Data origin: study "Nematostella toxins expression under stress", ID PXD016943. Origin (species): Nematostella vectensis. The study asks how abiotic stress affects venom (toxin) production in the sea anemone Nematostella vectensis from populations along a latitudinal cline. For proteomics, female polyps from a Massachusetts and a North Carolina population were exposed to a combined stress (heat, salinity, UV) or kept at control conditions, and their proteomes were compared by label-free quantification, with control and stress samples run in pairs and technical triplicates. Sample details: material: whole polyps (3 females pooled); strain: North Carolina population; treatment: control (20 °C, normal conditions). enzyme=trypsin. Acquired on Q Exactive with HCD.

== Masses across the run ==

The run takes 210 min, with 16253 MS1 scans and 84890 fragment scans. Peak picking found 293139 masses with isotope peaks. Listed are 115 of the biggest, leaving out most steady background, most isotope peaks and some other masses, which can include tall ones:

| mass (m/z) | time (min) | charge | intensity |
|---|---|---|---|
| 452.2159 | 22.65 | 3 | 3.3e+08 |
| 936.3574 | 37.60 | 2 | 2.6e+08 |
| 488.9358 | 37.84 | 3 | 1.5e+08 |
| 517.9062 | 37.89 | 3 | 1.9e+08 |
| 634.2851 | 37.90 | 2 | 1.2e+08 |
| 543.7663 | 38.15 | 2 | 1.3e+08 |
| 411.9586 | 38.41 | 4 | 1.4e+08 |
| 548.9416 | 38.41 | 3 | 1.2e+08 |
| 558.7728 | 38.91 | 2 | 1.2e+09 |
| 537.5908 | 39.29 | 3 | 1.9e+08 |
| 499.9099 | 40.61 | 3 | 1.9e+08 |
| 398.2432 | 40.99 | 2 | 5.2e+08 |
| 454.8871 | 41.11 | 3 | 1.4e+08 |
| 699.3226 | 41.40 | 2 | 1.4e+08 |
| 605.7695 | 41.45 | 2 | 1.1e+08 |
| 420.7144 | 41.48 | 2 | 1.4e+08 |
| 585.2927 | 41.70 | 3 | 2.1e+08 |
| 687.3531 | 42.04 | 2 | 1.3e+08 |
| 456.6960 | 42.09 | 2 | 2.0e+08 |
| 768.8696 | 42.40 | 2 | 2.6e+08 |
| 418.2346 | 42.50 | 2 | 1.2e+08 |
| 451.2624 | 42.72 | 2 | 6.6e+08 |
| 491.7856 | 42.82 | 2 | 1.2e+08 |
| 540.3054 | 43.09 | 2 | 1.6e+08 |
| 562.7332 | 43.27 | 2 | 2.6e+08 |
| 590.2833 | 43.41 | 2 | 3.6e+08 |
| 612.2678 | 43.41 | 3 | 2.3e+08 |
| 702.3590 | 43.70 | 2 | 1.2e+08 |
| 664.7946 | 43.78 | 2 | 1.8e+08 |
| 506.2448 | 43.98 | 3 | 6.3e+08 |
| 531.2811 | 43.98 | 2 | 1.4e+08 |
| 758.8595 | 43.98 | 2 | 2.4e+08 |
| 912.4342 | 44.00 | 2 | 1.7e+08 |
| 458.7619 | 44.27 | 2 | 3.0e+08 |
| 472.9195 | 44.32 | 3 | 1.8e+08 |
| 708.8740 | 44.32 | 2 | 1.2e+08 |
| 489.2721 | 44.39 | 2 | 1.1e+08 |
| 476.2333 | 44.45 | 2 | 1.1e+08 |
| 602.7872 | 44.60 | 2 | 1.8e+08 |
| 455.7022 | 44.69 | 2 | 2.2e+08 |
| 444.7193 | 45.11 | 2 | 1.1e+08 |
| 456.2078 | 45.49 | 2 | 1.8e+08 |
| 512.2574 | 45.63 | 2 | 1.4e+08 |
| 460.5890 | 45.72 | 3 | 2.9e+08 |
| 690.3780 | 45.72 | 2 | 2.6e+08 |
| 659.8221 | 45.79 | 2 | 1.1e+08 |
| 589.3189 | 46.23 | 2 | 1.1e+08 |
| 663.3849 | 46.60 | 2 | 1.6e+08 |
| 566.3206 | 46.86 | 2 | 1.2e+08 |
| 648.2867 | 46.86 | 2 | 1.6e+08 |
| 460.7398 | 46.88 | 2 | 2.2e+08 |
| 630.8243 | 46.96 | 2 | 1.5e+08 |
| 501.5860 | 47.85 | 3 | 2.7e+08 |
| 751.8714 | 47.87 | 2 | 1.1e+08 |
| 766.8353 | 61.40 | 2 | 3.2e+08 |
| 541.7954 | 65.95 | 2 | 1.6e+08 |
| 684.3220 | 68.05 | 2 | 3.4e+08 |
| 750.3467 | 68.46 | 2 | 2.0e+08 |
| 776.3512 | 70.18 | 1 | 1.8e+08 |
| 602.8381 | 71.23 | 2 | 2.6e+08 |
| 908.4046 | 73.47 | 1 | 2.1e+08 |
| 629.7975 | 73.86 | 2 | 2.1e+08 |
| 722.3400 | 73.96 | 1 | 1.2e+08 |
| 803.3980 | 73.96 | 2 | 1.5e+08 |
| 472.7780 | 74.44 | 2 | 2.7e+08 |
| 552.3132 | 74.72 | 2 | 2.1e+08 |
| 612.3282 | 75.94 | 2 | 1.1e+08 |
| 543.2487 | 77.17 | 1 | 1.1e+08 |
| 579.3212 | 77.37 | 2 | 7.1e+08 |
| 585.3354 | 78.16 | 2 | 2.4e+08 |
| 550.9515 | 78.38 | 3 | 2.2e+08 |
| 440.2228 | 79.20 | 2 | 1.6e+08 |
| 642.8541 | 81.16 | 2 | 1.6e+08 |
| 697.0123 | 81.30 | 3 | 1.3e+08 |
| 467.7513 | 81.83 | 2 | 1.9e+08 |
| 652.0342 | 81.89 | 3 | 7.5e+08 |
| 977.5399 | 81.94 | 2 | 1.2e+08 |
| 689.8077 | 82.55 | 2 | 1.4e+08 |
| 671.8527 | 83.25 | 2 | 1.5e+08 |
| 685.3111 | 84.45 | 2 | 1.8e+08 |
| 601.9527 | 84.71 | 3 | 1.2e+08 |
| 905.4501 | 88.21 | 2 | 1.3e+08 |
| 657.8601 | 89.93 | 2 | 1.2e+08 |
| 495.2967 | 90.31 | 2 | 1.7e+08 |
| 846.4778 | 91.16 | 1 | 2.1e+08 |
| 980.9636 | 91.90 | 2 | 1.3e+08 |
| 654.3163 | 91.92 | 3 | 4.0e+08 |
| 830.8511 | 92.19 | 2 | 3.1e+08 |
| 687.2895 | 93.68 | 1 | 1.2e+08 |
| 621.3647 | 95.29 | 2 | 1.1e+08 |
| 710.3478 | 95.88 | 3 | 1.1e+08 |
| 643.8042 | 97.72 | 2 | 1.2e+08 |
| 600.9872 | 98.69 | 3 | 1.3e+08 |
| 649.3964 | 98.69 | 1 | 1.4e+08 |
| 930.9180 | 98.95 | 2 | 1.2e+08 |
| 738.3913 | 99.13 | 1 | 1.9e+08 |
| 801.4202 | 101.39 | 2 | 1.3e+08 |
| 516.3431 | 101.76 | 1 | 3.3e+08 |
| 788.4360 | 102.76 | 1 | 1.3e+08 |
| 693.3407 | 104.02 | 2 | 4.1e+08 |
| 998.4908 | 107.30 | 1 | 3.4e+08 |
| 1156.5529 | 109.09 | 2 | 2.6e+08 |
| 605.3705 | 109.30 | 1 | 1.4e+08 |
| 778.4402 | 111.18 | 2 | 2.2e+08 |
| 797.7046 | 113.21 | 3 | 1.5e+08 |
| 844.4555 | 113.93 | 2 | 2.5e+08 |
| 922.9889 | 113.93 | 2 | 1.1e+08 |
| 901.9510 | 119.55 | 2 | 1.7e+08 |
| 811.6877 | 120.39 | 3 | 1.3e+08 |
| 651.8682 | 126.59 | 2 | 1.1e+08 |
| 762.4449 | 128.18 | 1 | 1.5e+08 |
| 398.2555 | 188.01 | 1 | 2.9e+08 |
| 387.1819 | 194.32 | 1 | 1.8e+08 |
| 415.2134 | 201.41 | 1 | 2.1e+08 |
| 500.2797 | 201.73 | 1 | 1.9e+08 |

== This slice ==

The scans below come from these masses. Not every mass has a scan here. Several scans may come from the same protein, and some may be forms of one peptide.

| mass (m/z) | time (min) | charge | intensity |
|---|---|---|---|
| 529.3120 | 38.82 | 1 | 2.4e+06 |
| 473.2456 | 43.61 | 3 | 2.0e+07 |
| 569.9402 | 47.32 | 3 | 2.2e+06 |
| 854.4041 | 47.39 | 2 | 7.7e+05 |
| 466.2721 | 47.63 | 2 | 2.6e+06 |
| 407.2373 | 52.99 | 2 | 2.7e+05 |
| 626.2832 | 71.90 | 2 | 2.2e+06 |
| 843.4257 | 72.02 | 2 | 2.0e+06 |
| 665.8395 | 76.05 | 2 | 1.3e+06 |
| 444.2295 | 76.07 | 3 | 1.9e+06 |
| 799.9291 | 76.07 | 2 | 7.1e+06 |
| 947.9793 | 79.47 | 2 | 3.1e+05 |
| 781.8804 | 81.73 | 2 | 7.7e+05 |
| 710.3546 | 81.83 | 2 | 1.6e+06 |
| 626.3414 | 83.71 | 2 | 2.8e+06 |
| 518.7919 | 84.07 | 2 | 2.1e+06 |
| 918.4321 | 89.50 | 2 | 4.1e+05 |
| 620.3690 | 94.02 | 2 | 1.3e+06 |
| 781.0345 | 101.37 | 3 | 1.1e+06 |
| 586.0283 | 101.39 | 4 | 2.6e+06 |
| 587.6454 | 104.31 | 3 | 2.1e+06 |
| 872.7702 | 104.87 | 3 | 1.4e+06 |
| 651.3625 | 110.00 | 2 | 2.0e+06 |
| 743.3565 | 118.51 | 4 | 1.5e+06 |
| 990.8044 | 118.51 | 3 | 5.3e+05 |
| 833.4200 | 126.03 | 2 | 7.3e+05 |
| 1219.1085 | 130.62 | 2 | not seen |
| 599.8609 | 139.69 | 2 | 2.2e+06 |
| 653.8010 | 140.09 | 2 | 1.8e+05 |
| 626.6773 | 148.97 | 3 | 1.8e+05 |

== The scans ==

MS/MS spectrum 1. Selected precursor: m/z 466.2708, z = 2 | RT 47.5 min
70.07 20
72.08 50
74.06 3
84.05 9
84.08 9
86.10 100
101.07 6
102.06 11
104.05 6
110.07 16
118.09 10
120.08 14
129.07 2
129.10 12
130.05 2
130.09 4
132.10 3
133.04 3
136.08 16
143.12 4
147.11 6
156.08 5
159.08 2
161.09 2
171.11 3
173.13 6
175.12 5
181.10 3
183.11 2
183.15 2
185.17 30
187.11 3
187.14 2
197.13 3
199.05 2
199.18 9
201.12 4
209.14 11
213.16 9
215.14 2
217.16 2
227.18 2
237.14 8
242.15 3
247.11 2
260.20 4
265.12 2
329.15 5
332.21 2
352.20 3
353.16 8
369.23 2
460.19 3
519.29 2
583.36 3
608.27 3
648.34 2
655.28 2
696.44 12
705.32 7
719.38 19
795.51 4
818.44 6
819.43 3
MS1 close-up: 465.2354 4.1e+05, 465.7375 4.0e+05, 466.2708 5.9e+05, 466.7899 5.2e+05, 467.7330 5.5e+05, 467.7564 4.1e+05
Candidates, best first:
  LVAEQMIK [0.99]
Ion assignments: Imm-V = 72.08, Imm-E-H2O = 84.05, Imm-K-NH3 = 84.08, Imm-L/I = 86.10, Imm-Q = 101.07, Imm-E = 102.06, Imm-M = 104.05, y1-H2O = 129.10, y1-NH3 = 130.09, int VA-CO = 143.12, y1 = 147.11, int VA = 171.11, a2 = 185.17, b2 = 213.16, y2 = 260.20, int AEQ = 329.15, int AEQM = 460.19, y4 = 519.29, y5 = 648.34, y6 = 719.38, y7 = 818.44
Probable second peptide in the scan: HVLTIPPR [z=2] - y1 = 175.12, b2 = 237.14, y3 = 369.23, y5 = 583.36, y6 = 696.44, y7 = 795.51

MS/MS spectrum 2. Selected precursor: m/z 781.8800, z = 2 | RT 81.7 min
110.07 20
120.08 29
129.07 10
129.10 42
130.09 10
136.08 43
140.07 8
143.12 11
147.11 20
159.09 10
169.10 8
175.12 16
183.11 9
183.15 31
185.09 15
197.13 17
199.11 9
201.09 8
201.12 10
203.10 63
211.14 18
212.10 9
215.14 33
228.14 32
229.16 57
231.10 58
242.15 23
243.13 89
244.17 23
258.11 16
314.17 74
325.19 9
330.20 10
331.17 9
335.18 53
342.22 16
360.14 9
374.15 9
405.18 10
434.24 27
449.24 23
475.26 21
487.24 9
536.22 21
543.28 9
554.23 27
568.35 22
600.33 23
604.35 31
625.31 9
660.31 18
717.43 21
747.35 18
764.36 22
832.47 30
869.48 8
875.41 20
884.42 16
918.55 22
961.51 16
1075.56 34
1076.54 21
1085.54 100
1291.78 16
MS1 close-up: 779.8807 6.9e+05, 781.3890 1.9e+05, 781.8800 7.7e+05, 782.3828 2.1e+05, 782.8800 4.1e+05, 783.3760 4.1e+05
Candidates, best first:
  TEEQNEDLGLVGMK [0.99]
Ion assignments: y1-H2O = 129.10, y1-NH3 = 130.09, y1 = 147.11, a2 = 203.10, b2 = 231.10, y3 = 335.18, b3 = 360.14, y4 = 434.24, y6 = 604.35, y7 = 717.43, y8 = 832.47, y9 = 961.51, y10 = 1075.56

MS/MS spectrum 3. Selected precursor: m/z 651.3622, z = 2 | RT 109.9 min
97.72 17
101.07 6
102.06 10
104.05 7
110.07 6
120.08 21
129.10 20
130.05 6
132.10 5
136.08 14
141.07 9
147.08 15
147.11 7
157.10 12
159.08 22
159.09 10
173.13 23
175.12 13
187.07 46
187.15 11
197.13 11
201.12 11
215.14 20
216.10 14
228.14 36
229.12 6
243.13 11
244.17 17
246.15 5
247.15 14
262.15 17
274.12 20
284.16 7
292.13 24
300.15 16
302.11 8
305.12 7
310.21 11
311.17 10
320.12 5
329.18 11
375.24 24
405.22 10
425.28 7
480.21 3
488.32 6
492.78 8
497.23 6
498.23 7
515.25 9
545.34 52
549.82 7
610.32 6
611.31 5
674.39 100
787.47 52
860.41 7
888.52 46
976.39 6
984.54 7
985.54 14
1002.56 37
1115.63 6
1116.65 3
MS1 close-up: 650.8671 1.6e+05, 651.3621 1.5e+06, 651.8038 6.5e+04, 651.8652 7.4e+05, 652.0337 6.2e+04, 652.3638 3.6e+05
Candidates, best first:
  GELNTIEGILSR [0.99]
Ion assignments: Imm-E = 102.06, a2 = 159.08, int LS-CO = 173.13, y1 = 175.12, b2 = 187.07, int TI-CO = 187.15, int TI-H2O = 197.13, int LS = 201.12, int TI = 215.14, int NT = 216.10, int LN = 228.14, int EL = 243.13, y2 = 262.15, b3 = 300.15, y6-NH3²⁺ = 329.18, y3 = 375.24, y4 = 488.32, y9-H2O²⁺ = 492.78, b5-H2O = 497.23, b5 = 515.25, y5 = 545.34, b6-H2O = 610.32, b6-NH3 = 611.31, y6 = 674.39, y7 = 787.47, y8 = 888.52, y9-NH3 = 985.54, y9 = 1002.56

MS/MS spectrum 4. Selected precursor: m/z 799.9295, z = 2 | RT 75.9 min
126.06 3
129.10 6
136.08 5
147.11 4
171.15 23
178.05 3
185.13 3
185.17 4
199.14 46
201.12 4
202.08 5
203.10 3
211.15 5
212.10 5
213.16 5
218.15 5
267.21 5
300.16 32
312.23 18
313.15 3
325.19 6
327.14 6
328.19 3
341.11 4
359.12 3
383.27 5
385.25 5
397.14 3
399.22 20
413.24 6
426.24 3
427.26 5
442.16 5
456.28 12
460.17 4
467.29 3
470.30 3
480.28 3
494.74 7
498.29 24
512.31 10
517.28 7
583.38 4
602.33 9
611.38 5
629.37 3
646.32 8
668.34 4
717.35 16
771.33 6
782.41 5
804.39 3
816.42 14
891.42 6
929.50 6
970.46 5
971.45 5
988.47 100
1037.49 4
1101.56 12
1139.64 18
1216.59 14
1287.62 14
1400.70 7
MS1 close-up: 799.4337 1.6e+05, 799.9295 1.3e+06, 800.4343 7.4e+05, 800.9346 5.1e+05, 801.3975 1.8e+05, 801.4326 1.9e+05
Candidates, best first:
  VVIADLPSSDGNNVAK [0.99]
Ion assignments: y1-H2O = 129.10, y1 = 147.11, a2 = 171.15, int IA = 185.13, int VI-CO = 185.17, b2 = 199.14, y2-NH3 = 201.12, int LP = 211.15, int VI = 213.16, y2 = 218.15, int IAD = 300.16, b3 = 312.23, b4 = 383.27, int VIAD = 399.22, int IADL = 413.24, a5 = 470.30, b5-H2O = 480.28, y10²⁺ = 494.74, b5 = 498.29, a6 = 583.38, y6 = 602.33, b6 = 611.38, y7 = 717.35, y8 = 804.39, y9 = 891.42, y10-H2O = 970.46, y10-NH3 = 971.45, y10 = 988.47, y11 = 1101.56, y12 = 1216.59, y13 = 1287.62, y14 = 1400.70

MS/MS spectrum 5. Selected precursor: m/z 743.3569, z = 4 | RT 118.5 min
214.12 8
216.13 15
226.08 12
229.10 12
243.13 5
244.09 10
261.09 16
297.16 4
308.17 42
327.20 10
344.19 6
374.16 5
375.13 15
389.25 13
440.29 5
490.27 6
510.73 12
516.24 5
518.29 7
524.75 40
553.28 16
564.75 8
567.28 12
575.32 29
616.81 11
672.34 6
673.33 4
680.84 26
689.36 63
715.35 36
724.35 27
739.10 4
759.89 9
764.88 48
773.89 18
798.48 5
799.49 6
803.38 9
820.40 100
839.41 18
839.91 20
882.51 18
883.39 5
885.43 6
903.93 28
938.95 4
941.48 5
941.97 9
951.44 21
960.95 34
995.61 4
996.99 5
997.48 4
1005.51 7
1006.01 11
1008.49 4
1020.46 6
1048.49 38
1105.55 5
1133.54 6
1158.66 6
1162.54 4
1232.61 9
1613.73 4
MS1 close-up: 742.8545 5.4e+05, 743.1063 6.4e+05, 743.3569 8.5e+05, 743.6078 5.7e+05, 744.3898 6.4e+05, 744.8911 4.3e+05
Candidates, best first:
  LGHPDEYAHLVQSVMENPMMNGETIR with an M+2 precursor [0.99]
Ion assignments: int EN-H2O = 226.08, int PM = 229.10, int EN = 244.09, int ME = 261.09, b3 = 308.17, int MEN = 375.13, y3 = 389.25, b9²⁺ = 510.73, y9-NH3²⁺ = 516.24, y4 = 518.29, y9²⁺ = 524.75, b10²⁺ = 567.28, y5 = 575.32, b11²⁺ = 616.81, y6-NH3 = 672.34, b12²⁺ = 680.84, y6 = 689.36, b13-H2O²⁺ = 715.35, b13²⁺ = 724.35, b14-H2O²⁺ = 764.88, b14²⁺ = 773.89, y7-NH3 = 803.38, y7 = 820.40, b15²⁺ = 839.41, b15²⁺+i = 839.91, b16²⁺ = 903.93, y8 = 951.44, b17²⁺ = 960.95, b9 = 1020.46, y9 = 1048.49, a10 = 1105.55, b10 = 1133.54, y10 = 1162.54, b11 = 1232.61

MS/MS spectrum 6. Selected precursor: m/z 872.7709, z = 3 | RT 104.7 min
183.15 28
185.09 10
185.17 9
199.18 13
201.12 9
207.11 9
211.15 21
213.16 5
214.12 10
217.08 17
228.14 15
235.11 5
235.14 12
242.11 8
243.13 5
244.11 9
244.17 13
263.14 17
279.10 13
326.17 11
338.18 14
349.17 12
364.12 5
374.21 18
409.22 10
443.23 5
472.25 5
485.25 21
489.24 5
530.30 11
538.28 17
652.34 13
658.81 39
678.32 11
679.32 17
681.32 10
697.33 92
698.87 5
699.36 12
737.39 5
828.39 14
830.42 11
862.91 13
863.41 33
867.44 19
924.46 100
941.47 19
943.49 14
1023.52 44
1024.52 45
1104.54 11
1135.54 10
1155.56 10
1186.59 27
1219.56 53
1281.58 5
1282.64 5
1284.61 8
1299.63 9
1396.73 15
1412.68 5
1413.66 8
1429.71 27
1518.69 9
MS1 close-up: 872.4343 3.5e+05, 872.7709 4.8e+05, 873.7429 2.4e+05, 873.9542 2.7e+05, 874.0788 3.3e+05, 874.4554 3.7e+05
Candidates, best first:
  SPGSLGNTNLYDPLYVGGIPDGGSHK with an M+1 precursor [0.90]
Ion assignments: int PL-CO = 183.15, b2 = 185.09, int SL = 201.12, int PL = 211.15, a3 = 214.12, int NL = 228.14, int YV-CO = 235.14, b3 = 242.11, int YV = 263.14, int YD = 279.10, int DPL = 326.17, y7²⁺ = 349.17, int PLY = 374.21, y5 = 485.25, int LYDP = 489.24, int PLYVG = 530.30, y7-H2O = 679.32, y7 = 697.33, y14²⁺ = 698.87, b9 = 828.39, y9 = 867.44, y10 = 924.46, b10 = 941.47, y11 = 1023.52, y11+i = 1024.52, b11 = 1104.54, y12 = 1186.59, b12 = 1219.56, y13-NH3 = 1282.64, y14 = 1396.73, b14-NH3 = 1412.68, b14 = 1429.71

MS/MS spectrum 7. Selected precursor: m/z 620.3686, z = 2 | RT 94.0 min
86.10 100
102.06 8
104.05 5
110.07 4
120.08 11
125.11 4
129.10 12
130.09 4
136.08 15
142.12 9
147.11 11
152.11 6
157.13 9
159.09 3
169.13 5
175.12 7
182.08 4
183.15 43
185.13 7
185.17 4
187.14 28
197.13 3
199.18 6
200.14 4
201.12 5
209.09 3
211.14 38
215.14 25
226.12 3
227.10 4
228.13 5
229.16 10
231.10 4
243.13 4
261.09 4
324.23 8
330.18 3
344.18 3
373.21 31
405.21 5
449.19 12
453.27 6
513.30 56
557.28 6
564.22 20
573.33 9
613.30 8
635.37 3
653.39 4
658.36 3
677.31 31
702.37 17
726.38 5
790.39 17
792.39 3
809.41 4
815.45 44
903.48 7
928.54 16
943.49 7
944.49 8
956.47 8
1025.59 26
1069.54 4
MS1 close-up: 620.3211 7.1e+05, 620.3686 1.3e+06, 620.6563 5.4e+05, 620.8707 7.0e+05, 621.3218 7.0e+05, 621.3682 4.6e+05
Candidates, best first:
  LTPLLESLPEK [0.99]
Ion assignments: Imm-L/I = 86.10, Imm-E = 102.06, y1-H2O = 129.10, y1-NH3 = 130.09, y1 = 147.11, int PL-CO = 183.15, a2 = 187.14, b2-H2O = 197.13, int SL = 201.12, int PE-H2O = 209.09, int PL = 211.14, b2 = 215.14, int PE = 227.10, int LE = 243.13, int PLL = 324.23, y3 = 373.21, int PLLE = 453.27, y9²⁺ = 513.30, y5 = 573.33, int PLLESL = 653.39, y6 = 702.37, y7 = 815.45, y8 = 928.54, y9 = 1025.59

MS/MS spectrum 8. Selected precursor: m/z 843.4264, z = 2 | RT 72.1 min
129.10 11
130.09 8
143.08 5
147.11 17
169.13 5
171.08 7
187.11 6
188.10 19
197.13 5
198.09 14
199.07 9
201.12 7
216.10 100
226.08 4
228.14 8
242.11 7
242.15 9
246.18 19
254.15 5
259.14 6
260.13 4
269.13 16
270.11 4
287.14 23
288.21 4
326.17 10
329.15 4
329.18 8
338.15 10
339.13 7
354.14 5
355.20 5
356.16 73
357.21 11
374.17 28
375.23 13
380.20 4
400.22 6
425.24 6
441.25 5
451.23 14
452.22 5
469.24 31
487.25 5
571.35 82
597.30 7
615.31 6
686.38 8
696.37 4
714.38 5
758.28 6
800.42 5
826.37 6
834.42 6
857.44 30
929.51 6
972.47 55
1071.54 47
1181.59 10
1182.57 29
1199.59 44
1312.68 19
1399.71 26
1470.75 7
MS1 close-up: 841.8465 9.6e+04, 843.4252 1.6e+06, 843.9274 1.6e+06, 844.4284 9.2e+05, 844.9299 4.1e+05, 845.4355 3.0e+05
Candidates, best first:
  NTASIQVDGNDPVEVK [0.99]
Ion assignments: y1-H2O = 129.10, y1-NH3 = 130.09, y1 = 147.11, int PV-CO = 169.13, a2 = 188.10, int PV = 197.13, b2-H2O = 198.09, b2-NH3 = 199.07, int SI = 201.12, b2 = 216.10, int QV = 228.14, int TAS-H2O = 242.11, int IQ = 242.15, y2 = 246.18, a3 = 259.14, int TAS = 260.13, b3-H2O = 269.13, b3-NH3 = 270.11, b3 = 287.14, int PVE = 326.17, int SIQ = 329.18, b4-H2O = 356.16, y3-H2O = 357.21, b4 = 374.17, y3 = 375.23, int ASIQ = 400.22, int PVEV = 425.24, b5-H2O = 469.24, b5 = 487.25, y5 = 571.35, b6-H2O = 597.30, b6 = 615.31, y6 = 686.38, b7-H2O = 696.37, b7 = 714.38, y7 = 800.42, precursor-H2O²⁺ = 834.42, y8 = 857.44, y9 = 972.47, y10 = 1071.54, y11-H2O = 1181.59, y11-NH3 = 1182.57, y11 = 1199.59, y12 = 1312.68, y13 = 1399.71, y14 = 1470.75

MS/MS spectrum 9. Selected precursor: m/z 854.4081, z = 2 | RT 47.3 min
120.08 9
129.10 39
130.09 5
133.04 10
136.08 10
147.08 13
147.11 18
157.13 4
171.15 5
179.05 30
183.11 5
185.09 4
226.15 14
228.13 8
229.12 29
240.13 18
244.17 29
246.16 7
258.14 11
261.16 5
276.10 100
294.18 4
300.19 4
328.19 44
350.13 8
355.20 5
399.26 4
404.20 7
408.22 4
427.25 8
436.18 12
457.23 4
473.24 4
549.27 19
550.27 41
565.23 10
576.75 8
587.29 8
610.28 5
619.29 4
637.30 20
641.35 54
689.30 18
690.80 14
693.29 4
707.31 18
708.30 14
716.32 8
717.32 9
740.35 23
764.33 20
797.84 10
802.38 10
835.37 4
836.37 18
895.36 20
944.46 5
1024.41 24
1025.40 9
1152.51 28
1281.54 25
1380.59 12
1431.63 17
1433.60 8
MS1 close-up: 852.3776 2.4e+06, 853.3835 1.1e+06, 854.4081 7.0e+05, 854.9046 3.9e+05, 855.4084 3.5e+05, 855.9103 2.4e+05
Candidates, best first:
  IDVVEKEMAQEC[Carbamidomethyl]EK [0.99]
Ion assignments: y1-H2O = 129.10, y1-NH3 = 130.09, Imm-C(cam) = 133.04, y1 = 147.11, b2 = 229.12, y2-H2O = 258.14, a3 = 300.19, b3 = 328.19, a4 = 399.26, b4 = 427.25, y3 = 436.18, y4 = 565.23, y9²⁺ = 576.75, y11²⁺ = 690.80, y5 = 693.29, b12-NH3²⁺ = 708.30, y12²⁺ = 740.35, y6 = 764.33, y13²⁺ = 797.84, y7 = 895.36, b8 = 944.46, y8 = 1024.41, y9 = 1152.51, y10 = 1281.54, y11 = 1380.59

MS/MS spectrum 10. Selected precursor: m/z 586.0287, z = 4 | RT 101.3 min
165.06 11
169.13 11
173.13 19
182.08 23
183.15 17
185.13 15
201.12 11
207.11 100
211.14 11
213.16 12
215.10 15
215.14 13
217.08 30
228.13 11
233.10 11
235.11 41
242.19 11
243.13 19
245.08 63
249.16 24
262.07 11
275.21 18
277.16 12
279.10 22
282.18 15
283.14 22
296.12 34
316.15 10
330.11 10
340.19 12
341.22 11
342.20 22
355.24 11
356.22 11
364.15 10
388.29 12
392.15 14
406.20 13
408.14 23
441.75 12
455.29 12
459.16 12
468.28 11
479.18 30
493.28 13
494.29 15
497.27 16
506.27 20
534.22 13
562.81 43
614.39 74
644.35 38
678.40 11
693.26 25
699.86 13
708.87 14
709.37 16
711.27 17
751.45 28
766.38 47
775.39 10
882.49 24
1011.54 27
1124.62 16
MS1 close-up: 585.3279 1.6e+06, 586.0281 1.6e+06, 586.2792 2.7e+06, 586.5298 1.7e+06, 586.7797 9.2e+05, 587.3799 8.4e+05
Candidates, best first:
  SFEDMTVDEYLEMHPELKK [0.99]
Ion assignments: int TV-CO = 173.13, int TV = 201.12, a2 = 207.11, int VD = 215.10, int LE-CO = 215.14, int ED-CO = 217.08, int MT = 233.10, b2 = 235.11, int LK = 242.19, int LE = 243.13, int ED = 245.08, int YL-CO = 249.16, y2 = 275.21, int YL = 277.16, int TVD = 316.15, int PEL = 340.19, b3 = 364.15, y3 = 388.29, int FED = 392.15, int EYL = 406.20, int DEY = 408.14, y7²⁺ = 441.75, int PELK = 468.28, b4 = 479.18, y8-H2O²⁺ = 497.27, y8²⁺ = 506.27, y9²⁺ = 562.81, y5 = 614.39, y10²⁺ = 644.35, b6-H2O = 693.26, y11-H2O²⁺ = 699.86, y11²⁺ = 708.87, y11²⁺+i = 709.37, b6 = 711.27, y6 = 751.45, y12²⁺ = 766.38, y7 = 882.49, y8 = 1011.54, y9 = 1124.62

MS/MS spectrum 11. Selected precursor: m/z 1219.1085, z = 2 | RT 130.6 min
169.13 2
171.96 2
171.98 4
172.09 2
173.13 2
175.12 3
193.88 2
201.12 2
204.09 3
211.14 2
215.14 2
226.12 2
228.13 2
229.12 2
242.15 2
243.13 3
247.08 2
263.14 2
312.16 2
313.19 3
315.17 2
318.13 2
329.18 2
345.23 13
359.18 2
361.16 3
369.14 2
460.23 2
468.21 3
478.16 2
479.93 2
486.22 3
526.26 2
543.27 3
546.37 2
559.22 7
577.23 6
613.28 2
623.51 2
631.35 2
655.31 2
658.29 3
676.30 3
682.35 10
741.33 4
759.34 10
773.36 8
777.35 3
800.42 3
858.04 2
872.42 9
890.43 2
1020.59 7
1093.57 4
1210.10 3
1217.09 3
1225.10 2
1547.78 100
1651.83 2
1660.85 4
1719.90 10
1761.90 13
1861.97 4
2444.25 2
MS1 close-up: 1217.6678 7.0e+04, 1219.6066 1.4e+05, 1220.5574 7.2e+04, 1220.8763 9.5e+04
Candidates, best first:
  SETC[Carbamidomethyl]VVTIPEIDFSVEAGTLGGR [0.90]
Ion assignments: int VT-CO = 173.13, y1 = 175.12, int VT = 201.12, int IP = 211.14, int TI = 215.14, int LGG = 228.13, int ID = 229.12, int EI = 243.13, b3 = 318.13, int GTLG = 329.18, int C[Carbamidomethyl]VV = 359.18, int TC[Carbamidomethyl]V = 361.16, int TC[Carbamidomethyl]VV = 460.23, b4 = 478.16, b5-H2O = 559.22, b5 = 577.23, y7 = 631.35, b6-H2O = 658.29, b6 = 676.30, b7-H2O = 759.34, b7 = 777.35, b8-H2O = 872.42, b8 = 890.43, y11 = 1093.57, precursor-H2O²⁺ = 1210.10, y15 = 1547.78, y16 = 1660.85, y17 = 1761.90

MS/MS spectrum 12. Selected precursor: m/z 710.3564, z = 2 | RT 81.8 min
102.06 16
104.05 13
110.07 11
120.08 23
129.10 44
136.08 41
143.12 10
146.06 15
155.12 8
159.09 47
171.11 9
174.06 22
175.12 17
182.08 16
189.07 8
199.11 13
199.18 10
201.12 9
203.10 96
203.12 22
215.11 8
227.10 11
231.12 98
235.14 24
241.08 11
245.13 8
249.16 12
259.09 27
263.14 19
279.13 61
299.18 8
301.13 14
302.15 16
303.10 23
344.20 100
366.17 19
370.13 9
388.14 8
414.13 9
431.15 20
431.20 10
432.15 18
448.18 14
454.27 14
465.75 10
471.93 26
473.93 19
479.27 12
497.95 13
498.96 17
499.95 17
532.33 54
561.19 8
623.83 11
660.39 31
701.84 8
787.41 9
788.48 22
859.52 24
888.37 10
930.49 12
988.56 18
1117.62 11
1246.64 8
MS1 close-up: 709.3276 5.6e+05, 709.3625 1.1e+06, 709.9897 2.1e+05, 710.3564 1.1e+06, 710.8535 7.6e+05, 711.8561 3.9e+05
Candidates, best first:
  [Acetyl]-MEEEAKQPIFR [0.99]
Ion assignments: Imm-E = 102.06, Imm-M = 104.05, Imm-F = 120.08, a1 = 146.06, b1 = 174.06, y1 = 175.12, b2 = 303.10, int EEE-H2O = 370.13, int EEE = 388.14, b3-H2O = 414.13, b3 = 432.15, y4 = 532.33, b4 = 561.19, y10²⁺ = 623.83, y5 = 660.39, precursor-NH3²⁺ = 701.84, y6 = 788.48, y7 = 859.52, y8 = 988.56, y9 = 1117.62, y10 = 1246.64

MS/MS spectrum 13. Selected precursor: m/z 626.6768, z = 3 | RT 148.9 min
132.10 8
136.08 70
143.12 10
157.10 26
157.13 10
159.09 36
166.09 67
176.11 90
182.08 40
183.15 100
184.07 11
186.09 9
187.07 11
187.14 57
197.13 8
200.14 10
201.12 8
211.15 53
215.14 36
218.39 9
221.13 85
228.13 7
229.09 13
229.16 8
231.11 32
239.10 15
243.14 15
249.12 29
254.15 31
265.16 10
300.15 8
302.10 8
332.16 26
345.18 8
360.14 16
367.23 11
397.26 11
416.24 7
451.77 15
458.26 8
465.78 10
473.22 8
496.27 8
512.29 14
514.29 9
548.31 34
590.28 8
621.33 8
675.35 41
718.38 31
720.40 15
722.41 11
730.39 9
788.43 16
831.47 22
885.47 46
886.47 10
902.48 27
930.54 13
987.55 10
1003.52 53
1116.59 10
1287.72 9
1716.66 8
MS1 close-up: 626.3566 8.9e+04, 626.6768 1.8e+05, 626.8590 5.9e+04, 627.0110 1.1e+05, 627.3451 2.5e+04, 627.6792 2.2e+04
Candidates, best first:
  FTTLEGLLTNIYDHLK [0.99]
Ion assignments: Imm-Y = 136.08, a2 = 221.13, b2-H2O = 231.11, b2 = 249.12, int LEG = 300.15, b3-H2O = 332.16, y3 = 397.26, y4 = 512.29, y5 = 675.35, y6 = 788.43, y7 = 902.48, y8 = 1003.52

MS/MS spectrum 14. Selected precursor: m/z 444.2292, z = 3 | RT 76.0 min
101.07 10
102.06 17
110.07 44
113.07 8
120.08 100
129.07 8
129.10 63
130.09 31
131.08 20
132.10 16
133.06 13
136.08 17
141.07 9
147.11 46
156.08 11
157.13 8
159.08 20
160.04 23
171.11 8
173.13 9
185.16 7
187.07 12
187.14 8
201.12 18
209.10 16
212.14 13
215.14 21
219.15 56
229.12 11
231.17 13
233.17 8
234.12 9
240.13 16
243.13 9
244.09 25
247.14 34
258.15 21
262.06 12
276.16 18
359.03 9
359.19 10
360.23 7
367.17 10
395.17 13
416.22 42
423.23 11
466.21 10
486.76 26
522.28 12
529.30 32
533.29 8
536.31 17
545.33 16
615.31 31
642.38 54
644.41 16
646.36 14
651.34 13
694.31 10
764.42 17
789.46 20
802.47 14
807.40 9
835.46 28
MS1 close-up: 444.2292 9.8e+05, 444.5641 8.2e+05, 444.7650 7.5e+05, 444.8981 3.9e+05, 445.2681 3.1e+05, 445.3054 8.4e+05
Candidates, best first:
  TGEAHALDLFEK [0.99]
Ion assignments: Imm-E = 102.06, Imm-H = 110.07, Imm-F = 120.08, y1-H2O = 129.10, y1-NH3 = 130.09, a2 = 131.08, b2-H2O = 141.07, y1 = 147.11, b2 = 159.08, y2-H2O = 258.15, y2 = 276.16, int GEAH = 395.17, y3 = 423.23, y8²⁺ = 486.76, y9²⁺ = 522.28, y4 = 536.31, y11²⁺ = 615.31, y5 = 651.34, y6 = 764.42, y7 = 835.46

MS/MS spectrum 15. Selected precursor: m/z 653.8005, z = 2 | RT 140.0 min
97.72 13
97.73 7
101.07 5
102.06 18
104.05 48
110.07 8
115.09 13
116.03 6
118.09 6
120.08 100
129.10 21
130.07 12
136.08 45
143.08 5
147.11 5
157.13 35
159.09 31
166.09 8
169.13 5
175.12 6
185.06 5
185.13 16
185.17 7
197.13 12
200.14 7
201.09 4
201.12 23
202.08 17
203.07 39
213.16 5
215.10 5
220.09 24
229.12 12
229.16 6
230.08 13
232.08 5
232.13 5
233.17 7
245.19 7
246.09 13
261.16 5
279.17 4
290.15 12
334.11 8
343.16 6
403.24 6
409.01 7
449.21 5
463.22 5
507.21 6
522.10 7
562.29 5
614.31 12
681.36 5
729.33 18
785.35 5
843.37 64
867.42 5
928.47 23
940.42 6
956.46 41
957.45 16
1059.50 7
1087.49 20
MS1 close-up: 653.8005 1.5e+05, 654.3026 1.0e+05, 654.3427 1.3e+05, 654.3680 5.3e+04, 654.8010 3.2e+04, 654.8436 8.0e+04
Candidates, best first: no confident match

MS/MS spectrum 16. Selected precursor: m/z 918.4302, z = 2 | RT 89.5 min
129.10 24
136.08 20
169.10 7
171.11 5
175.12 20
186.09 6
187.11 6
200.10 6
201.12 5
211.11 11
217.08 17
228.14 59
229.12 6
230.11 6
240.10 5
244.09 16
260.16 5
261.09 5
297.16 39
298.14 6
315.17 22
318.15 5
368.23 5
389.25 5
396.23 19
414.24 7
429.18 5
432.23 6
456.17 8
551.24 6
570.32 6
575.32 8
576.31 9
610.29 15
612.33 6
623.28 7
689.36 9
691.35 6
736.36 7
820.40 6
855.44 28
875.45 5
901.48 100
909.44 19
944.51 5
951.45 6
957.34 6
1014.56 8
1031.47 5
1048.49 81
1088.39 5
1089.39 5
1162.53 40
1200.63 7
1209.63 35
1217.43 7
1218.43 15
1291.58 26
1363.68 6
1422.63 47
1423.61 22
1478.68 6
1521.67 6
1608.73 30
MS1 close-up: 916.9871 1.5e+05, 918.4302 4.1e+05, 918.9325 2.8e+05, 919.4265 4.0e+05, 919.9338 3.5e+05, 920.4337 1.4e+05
Candidates, best first:
  VQSVMENPMMNGETIR [0.99]
Ion assignments: int SV-H2O = 169.10, y1 = 175.12, int SV = 187.11, b2-NH3 = 211.11, b2 = 228.14, int EN = 244.09, int ME = 261.09, b3-H2O = 297.16, b3-NH3 = 298.14, b3 = 315.17, y3 = 389.25, b4-H2O = 396.23, b4 = 414.24, y5 = 575.32, y6 = 689.36, y7 = 820.40, y8 = 951.45, y9-NH3 = 1031.47, y9 = 1048.49, y10 = 1162.53, y11 = 1291.58, y12 = 1422.63, y13 = 1521.67, y14 = 1608.73

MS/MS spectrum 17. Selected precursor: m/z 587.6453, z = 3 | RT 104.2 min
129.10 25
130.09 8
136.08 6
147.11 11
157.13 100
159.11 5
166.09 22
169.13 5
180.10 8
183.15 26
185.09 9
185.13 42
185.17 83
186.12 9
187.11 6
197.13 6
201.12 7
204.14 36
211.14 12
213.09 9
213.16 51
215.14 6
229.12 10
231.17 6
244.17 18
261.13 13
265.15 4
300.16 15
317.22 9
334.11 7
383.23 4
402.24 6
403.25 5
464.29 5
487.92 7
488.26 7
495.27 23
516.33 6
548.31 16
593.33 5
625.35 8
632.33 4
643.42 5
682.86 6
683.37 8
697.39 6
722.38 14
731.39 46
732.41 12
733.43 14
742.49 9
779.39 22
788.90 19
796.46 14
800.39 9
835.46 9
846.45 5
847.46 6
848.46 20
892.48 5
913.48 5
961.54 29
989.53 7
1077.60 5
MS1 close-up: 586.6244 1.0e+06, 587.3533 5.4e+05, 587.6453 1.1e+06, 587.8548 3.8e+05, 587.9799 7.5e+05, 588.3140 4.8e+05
Candidates, best first:
  ALDPDTANKIEEFIGK [0.99]
Ion assignments: y1-H2O = 129.10, y1-NH3 = 130.09, y1 = 147.11, a2 = 157.13, y3²⁺ = 159.11, b2 = 185.13, y2-H2O = 186.12, y2-NH3 = 187.11, y2 = 204.14, b3 = 300.16, y3 = 317.22, y4 = 464.29, y13³⁺ = 487.92, y13³⁺+i = 488.26, y5 = 593.33, y11²⁺ = 625.35, y12²⁺ = 682.86, y6 = 722.38, y13²⁺ = 731.39, b14²⁺ = 779.39, y14²⁺ = 788.90, y7 = 835.46, y9 = 1077.60
Probable second peptide in the scan: RVFITDNFEEMMPK [z=3] - y2 = 244.17, b3 = 403.25, b4 = 516.33, b6 = 732.41, b7 = 846.45

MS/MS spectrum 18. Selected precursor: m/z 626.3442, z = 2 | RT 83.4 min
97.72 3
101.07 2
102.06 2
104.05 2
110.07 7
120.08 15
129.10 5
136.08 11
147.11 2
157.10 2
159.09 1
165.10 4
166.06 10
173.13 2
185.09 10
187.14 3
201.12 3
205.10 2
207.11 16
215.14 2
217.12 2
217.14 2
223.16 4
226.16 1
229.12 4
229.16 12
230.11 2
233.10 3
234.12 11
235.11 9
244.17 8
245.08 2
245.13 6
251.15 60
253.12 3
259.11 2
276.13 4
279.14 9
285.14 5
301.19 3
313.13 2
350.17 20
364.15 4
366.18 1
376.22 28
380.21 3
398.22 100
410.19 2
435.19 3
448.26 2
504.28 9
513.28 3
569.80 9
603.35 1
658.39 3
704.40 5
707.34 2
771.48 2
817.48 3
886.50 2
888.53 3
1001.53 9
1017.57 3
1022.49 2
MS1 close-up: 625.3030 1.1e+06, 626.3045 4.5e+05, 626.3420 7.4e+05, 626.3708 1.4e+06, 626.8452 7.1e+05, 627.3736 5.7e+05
Candidates, best first:
  AYEAITVPYPK [0.90]
Ion assignments: Imm-E = 102.06, y1-H2O = 129.10, Imm-Y = 136.08, y1 = 147.11, a2 = 207.11, y2-H2O = 226.16, b2 = 235.11, y2 = 244.17, b3 = 364.15, b4 = 435.19, y4 = 504.28, y5 = 603.35, y6 = 704.40, y7 = 817.48, y8 = 888.53, y9 = 1017.57

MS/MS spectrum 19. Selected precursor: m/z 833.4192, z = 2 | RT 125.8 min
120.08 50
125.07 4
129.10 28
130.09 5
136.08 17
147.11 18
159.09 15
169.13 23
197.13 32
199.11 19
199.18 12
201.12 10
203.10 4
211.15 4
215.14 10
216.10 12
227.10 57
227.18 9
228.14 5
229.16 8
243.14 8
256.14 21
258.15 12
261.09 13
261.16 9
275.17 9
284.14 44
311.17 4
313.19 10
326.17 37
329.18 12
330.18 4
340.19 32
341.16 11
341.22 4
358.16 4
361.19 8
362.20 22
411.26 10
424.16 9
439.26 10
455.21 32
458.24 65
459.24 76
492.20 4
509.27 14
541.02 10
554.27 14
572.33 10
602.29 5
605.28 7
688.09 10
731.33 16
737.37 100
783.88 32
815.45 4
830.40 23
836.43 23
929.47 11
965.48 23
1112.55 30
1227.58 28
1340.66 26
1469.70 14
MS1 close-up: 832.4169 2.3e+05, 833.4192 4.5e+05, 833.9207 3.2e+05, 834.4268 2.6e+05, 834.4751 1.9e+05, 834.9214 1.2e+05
Candidates, best first:
  VPELDFEVPMFSQK [0.99]
Ion assignments: Imm-F = 120.08, y1-H2O = 129.10, y1-NH3 = 130.09, y1 = 147.11, a2 = 169.13, b2 = 197.13, int PE-CO = 199.11, int EL-CO = 215.14, int SQ = 216.10, int PE = 227.10, int EL = 243.14, y2-NH3 = 258.15, y2 = 275.17, b3 = 326.17, int PEL = 340.19, int ELD = 358.16, y3 = 362.20, a4 = 411.26, b4 = 439.26, int PELD = 455.21, y4 = 509.27, int PELDF = 602.29, y10-H2O²⁺ = 605.28, int PELDFE = 731.33, y6 = 737.37, y13²⁺ = 783.88, b7 = 830.40, y7 = 836.43, b8 = 929.47, y8 = 965.48, y9 = 1112.55, y10 = 1227.58, y11 = 1340.66, y12 = 1469.70

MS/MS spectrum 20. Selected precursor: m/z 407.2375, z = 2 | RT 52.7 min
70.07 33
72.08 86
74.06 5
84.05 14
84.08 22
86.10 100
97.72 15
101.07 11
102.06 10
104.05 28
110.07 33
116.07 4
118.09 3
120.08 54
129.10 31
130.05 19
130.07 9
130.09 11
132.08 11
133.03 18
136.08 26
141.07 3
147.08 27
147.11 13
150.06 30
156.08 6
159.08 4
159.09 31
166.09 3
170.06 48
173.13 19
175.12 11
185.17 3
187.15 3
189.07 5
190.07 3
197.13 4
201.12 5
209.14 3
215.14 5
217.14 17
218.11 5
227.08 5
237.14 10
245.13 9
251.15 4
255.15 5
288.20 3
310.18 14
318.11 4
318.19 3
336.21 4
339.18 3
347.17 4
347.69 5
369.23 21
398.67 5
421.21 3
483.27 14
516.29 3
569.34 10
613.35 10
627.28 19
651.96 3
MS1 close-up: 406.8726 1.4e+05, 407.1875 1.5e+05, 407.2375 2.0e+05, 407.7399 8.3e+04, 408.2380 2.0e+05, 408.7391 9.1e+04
Candidates, best first:
  TVPFPPR [0.35]
  another sequence or form [0.65]
Ion assignments: Imm-P = 70.07, Imm-V = 72.08, a1 = 74.06, Imm-F = 120.08, a2 = 173.13, y1 = 175.12, b2 = 201.12, y2-NH3 = 255.15, y3 = 369.23, y4 = 516.29, y5 = 613.35

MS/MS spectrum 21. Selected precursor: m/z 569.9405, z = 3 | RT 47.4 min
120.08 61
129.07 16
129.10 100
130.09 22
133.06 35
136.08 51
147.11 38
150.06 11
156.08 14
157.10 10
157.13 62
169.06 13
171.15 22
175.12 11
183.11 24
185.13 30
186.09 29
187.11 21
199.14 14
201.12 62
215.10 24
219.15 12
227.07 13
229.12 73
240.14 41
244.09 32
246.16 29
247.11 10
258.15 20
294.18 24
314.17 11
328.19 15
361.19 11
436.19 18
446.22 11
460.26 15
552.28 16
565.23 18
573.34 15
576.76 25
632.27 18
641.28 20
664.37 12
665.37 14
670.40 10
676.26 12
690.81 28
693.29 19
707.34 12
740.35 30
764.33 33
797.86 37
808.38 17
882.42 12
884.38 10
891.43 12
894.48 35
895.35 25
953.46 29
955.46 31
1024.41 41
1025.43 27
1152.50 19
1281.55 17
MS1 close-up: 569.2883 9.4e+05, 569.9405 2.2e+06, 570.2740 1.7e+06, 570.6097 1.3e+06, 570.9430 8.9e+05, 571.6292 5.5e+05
The same neutral mass as scan 9, in a different charge state and at about the same time. The peaks in common include that scan's y6, y8, y9, y9²⁺, y10, y11²⁺, y12²⁺ and y13²⁺.
Candidates, best first:
  IDVVEKEMAQEC[Carbamidomethyl]EK [0.99]
Ion assignments: y1-H2O = 129.10, y1-NH3 = 130.09, y1 = 147.11, a2 = 201.12, b2 = 229.12, y2-H2O = 258.15, int DVV = 314.17, b3 = 328.19, y3 = 436.19, y4 = 565.23, y9²⁺ = 576.76, y10-H2O²⁺ = 632.27, y10²⁺ = 641.28, y5-NH3 = 676.26, y11²⁺ = 690.81, y5 = 693.29, y12²⁺ = 740.35, y6 = 764.33, y13²⁺ = 797.86, y8 = 1024.41, y9 = 1152.50, y10 = 1281.55

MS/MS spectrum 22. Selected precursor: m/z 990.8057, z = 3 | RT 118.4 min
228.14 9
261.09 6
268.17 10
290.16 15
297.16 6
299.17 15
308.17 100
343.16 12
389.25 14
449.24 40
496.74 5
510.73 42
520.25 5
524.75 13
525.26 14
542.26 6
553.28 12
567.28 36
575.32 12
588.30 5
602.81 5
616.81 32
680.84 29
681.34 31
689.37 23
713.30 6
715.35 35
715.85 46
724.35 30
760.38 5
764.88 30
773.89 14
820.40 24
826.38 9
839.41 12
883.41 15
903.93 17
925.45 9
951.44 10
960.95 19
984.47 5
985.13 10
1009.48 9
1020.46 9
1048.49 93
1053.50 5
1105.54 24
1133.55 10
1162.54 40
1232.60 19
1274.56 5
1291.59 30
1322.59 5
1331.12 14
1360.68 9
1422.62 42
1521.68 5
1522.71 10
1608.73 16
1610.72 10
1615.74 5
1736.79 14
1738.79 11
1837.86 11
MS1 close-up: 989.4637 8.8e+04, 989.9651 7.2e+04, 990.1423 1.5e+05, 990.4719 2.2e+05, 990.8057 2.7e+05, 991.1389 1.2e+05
Candidates, best first:
  LGHPDEYAHLVQSVMENPMMNGETIR with an M+2 precursor [0.99]
Ion assignments: int VQ = 228.14, int ME = 261.09, b3-H2O = 290.16, b3 = 308.17, y3 = 389.25, b9²⁺ = 510.73, b5 = 520.25, y9²⁺ = 524.75, y9²⁺+i = 525.26, b10²⁺ = 567.28, y5 = 575.32, b11²⁺ = 616.81, b12²⁺ = 680.84, b12²⁺+i = 681.34, y6 = 689.37, int PDEYAH = 713.30, b13-H2O²⁺ = 715.35, b13-H2O²⁺+i = 715.85, b13²⁺ = 724.35, b14-H2O²⁺ = 764.88, b14²⁺ = 773.89, y7 = 820.40, b15²⁺ = 839.41, b8 = 883.41, b16²⁺ = 903.93, y8 = 951.44, b17²⁺ = 960.95, precursor-NH3³⁺ = 984.47, b18²⁺ = 1009.48, b9 = 1020.46, y9 = 1048.49, a10 = 1105.54, b10 = 1133.55, y10 = 1162.54, b11 = 1232.60, y11-NH3 = 1274.56, y11 = 1291.59, y23-NH3²⁺ = 1322.59, y23²⁺ = 1331.12, b12 = 1360.68, y12 = 1422.62, y13 = 1521.68, y14 = 1608.73, y15 = 1736.79

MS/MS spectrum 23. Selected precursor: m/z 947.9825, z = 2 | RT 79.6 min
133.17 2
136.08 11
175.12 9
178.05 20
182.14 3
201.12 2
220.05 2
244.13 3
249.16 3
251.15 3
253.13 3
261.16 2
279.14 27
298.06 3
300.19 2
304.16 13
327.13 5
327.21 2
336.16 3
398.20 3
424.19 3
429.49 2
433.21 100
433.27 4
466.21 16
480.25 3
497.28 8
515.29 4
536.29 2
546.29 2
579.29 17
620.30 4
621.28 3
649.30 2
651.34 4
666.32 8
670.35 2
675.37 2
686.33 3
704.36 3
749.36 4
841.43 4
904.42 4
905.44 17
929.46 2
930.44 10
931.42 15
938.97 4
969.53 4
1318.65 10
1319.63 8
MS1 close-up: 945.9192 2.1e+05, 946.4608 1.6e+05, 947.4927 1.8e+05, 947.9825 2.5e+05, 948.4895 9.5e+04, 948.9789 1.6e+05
Candidates, best first: no peptide assigned

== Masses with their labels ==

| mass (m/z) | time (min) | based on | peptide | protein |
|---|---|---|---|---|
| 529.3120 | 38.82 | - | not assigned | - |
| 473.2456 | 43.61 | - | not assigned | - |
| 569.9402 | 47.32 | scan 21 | IDVVEKEMAQEC[Carbamidomethyl]EK | ATP synthase subunit d, mitochondrial (A7SNG9) |
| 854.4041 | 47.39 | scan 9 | IDVVEKEMAQEC[Carbamidomethyl]EK | ATP synthase subunit d, mitochondrial (A7SNG9) |
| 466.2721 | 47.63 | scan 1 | LVAEQMIK | 3-hydroxyacyl-CoA dehydrogenase type-2 (A7RVM2) |
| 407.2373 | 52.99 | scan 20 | TVPFPPR (only a guess) | 3-hydroxyacyl-CoA dehydrogenase type-2 (A7RVM2), if the peptide is right |
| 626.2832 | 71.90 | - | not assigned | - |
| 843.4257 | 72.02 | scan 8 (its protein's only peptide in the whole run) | NTASIQVDGNDPVEVK | Laminin G domain-containing protein (A7SAH0) (rests on one peptide) |
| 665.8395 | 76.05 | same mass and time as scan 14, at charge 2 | TGEAHALDLFEK | 3-hydroxyacyl-CoA dehydrogenase type-2 (A7RVM2) |
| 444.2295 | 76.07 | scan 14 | TGEAHALDLFEK | 3-hydroxyacyl-CoA dehydrogenase type-2 (A7RVM2) |
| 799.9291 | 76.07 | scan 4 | VVIADLPSSDGNNVAK | 3-hydroxyacyl-CoA dehydrogenase type-2 (A7RVM2) |
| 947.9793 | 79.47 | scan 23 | not assigned | - |
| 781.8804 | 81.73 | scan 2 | TEEQNEDLGLVGMK | Zinc finger ZPR1-type domain-containing protein (A7S6J5) |
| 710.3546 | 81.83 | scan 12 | [Acetyl]-MEEEAKQPIFR | Zinc finger ZPR1-type domain-containing protein (A7S6J5) |
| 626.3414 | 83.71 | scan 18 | AYEAITVPYPK | ATP synthase subunit d, mitochondrial (A7SNG9) |
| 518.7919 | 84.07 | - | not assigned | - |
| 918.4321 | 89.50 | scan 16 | VQSVMENPMMNGETIR | 3-hydroxyacyl-CoA dehydrogenase type-2 (A7RVM2) |
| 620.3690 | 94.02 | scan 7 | LTPLLESLPEK | 3-hydroxyacyl-CoA dehydrogenase type-2 (A7RVM2) |
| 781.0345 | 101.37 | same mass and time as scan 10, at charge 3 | SFEDMTVDEYLEMHPELKK | ATP synthase subunit d, mitochondrial (A7SNG9) |
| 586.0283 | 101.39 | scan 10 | SFEDMTVDEYLEMHPELKK | ATP synthase subunit d, mitochondrial (A7SNG9) |
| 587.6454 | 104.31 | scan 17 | ALDPDTANKIEEFIGK | Zinc finger ZPR1-type domain-containing protein (A7S6J5) |
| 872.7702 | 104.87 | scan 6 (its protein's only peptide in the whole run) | SPGSLGNTNLYDPLYVGGIPDGGSHK with an M+1 precursor | Laminin G domain-containing protein (A7SAH0) (rests on one peptide) |
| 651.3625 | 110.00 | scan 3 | GELNTIEGILSR | Zinc finger ZPR1-type domain-containing protein (A7S6J5) |
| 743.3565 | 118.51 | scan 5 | LGHPDEYAHLVQSVMENPMMNGETIR with an M+2 precursor | 3-hydroxyacyl-CoA dehydrogenase type-2 (A7RVM2) |
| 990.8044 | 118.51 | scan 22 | LGHPDEYAHLVQSVMENPMMNGETIR with an M+2 precursor | 3-hydroxyacyl-CoA dehydrogenase type-2 (A7RVM2) |
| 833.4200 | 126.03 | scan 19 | VPELDFEVPMFSQK | Zinc finger ZPR1-type domain-containing protein (A7S6J5) |
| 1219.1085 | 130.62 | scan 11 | SETC[Carbamidomethyl]VVTIPEIDFSVEAGTLGGR | Zinc finger ZPR1-type domain-containing protein (A7S6J5) |
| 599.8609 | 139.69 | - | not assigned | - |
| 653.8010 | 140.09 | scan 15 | not assigned | - |
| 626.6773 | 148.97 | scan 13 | FTTLEGLLTNIYDHLK | Zinc finger ZPR1-type domain-containing protein (A7S6J5) |

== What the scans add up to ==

- Scans 1, 4, 5, 7, 14, 16 and 22: 6 peptides of 3-hydroxyacyl-CoA dehydrogenase type-2 (NEMVEDRAFT_v1g163220, A7RVM2). These scans cover residues 36-51, 103-114, 129-136, 200-210 and 225-250 of its 259 residues. Scan 20 may belong here too.
- Scans 2, 3, 11, 12, 13, 17 and 19: 7 peptides of Zinc finger ZPR1-type domain-containing protein (NEMVEDRAFT_v1g186301, A7S6J5). These scans cover residues 1-11, 104-129, 143-158, 311-349 and 418-431 of its 442 residues.
- Scans 6 and 8: 2 peptides of Laminin G domain-containing protein (NEMVEDRAFT_v1g110991, A7SAH0). These scans cover residues 42-83 of its 102 residues.
- Scans 9, 10, 18 and 21: 3 peptides of ATP synthase subunit d, mitochondrial (NEMVEDRAFT_v1g191692, A7SNG9). These scans cover residues 73-83, 90-103 and 127-145 of its 157 residues.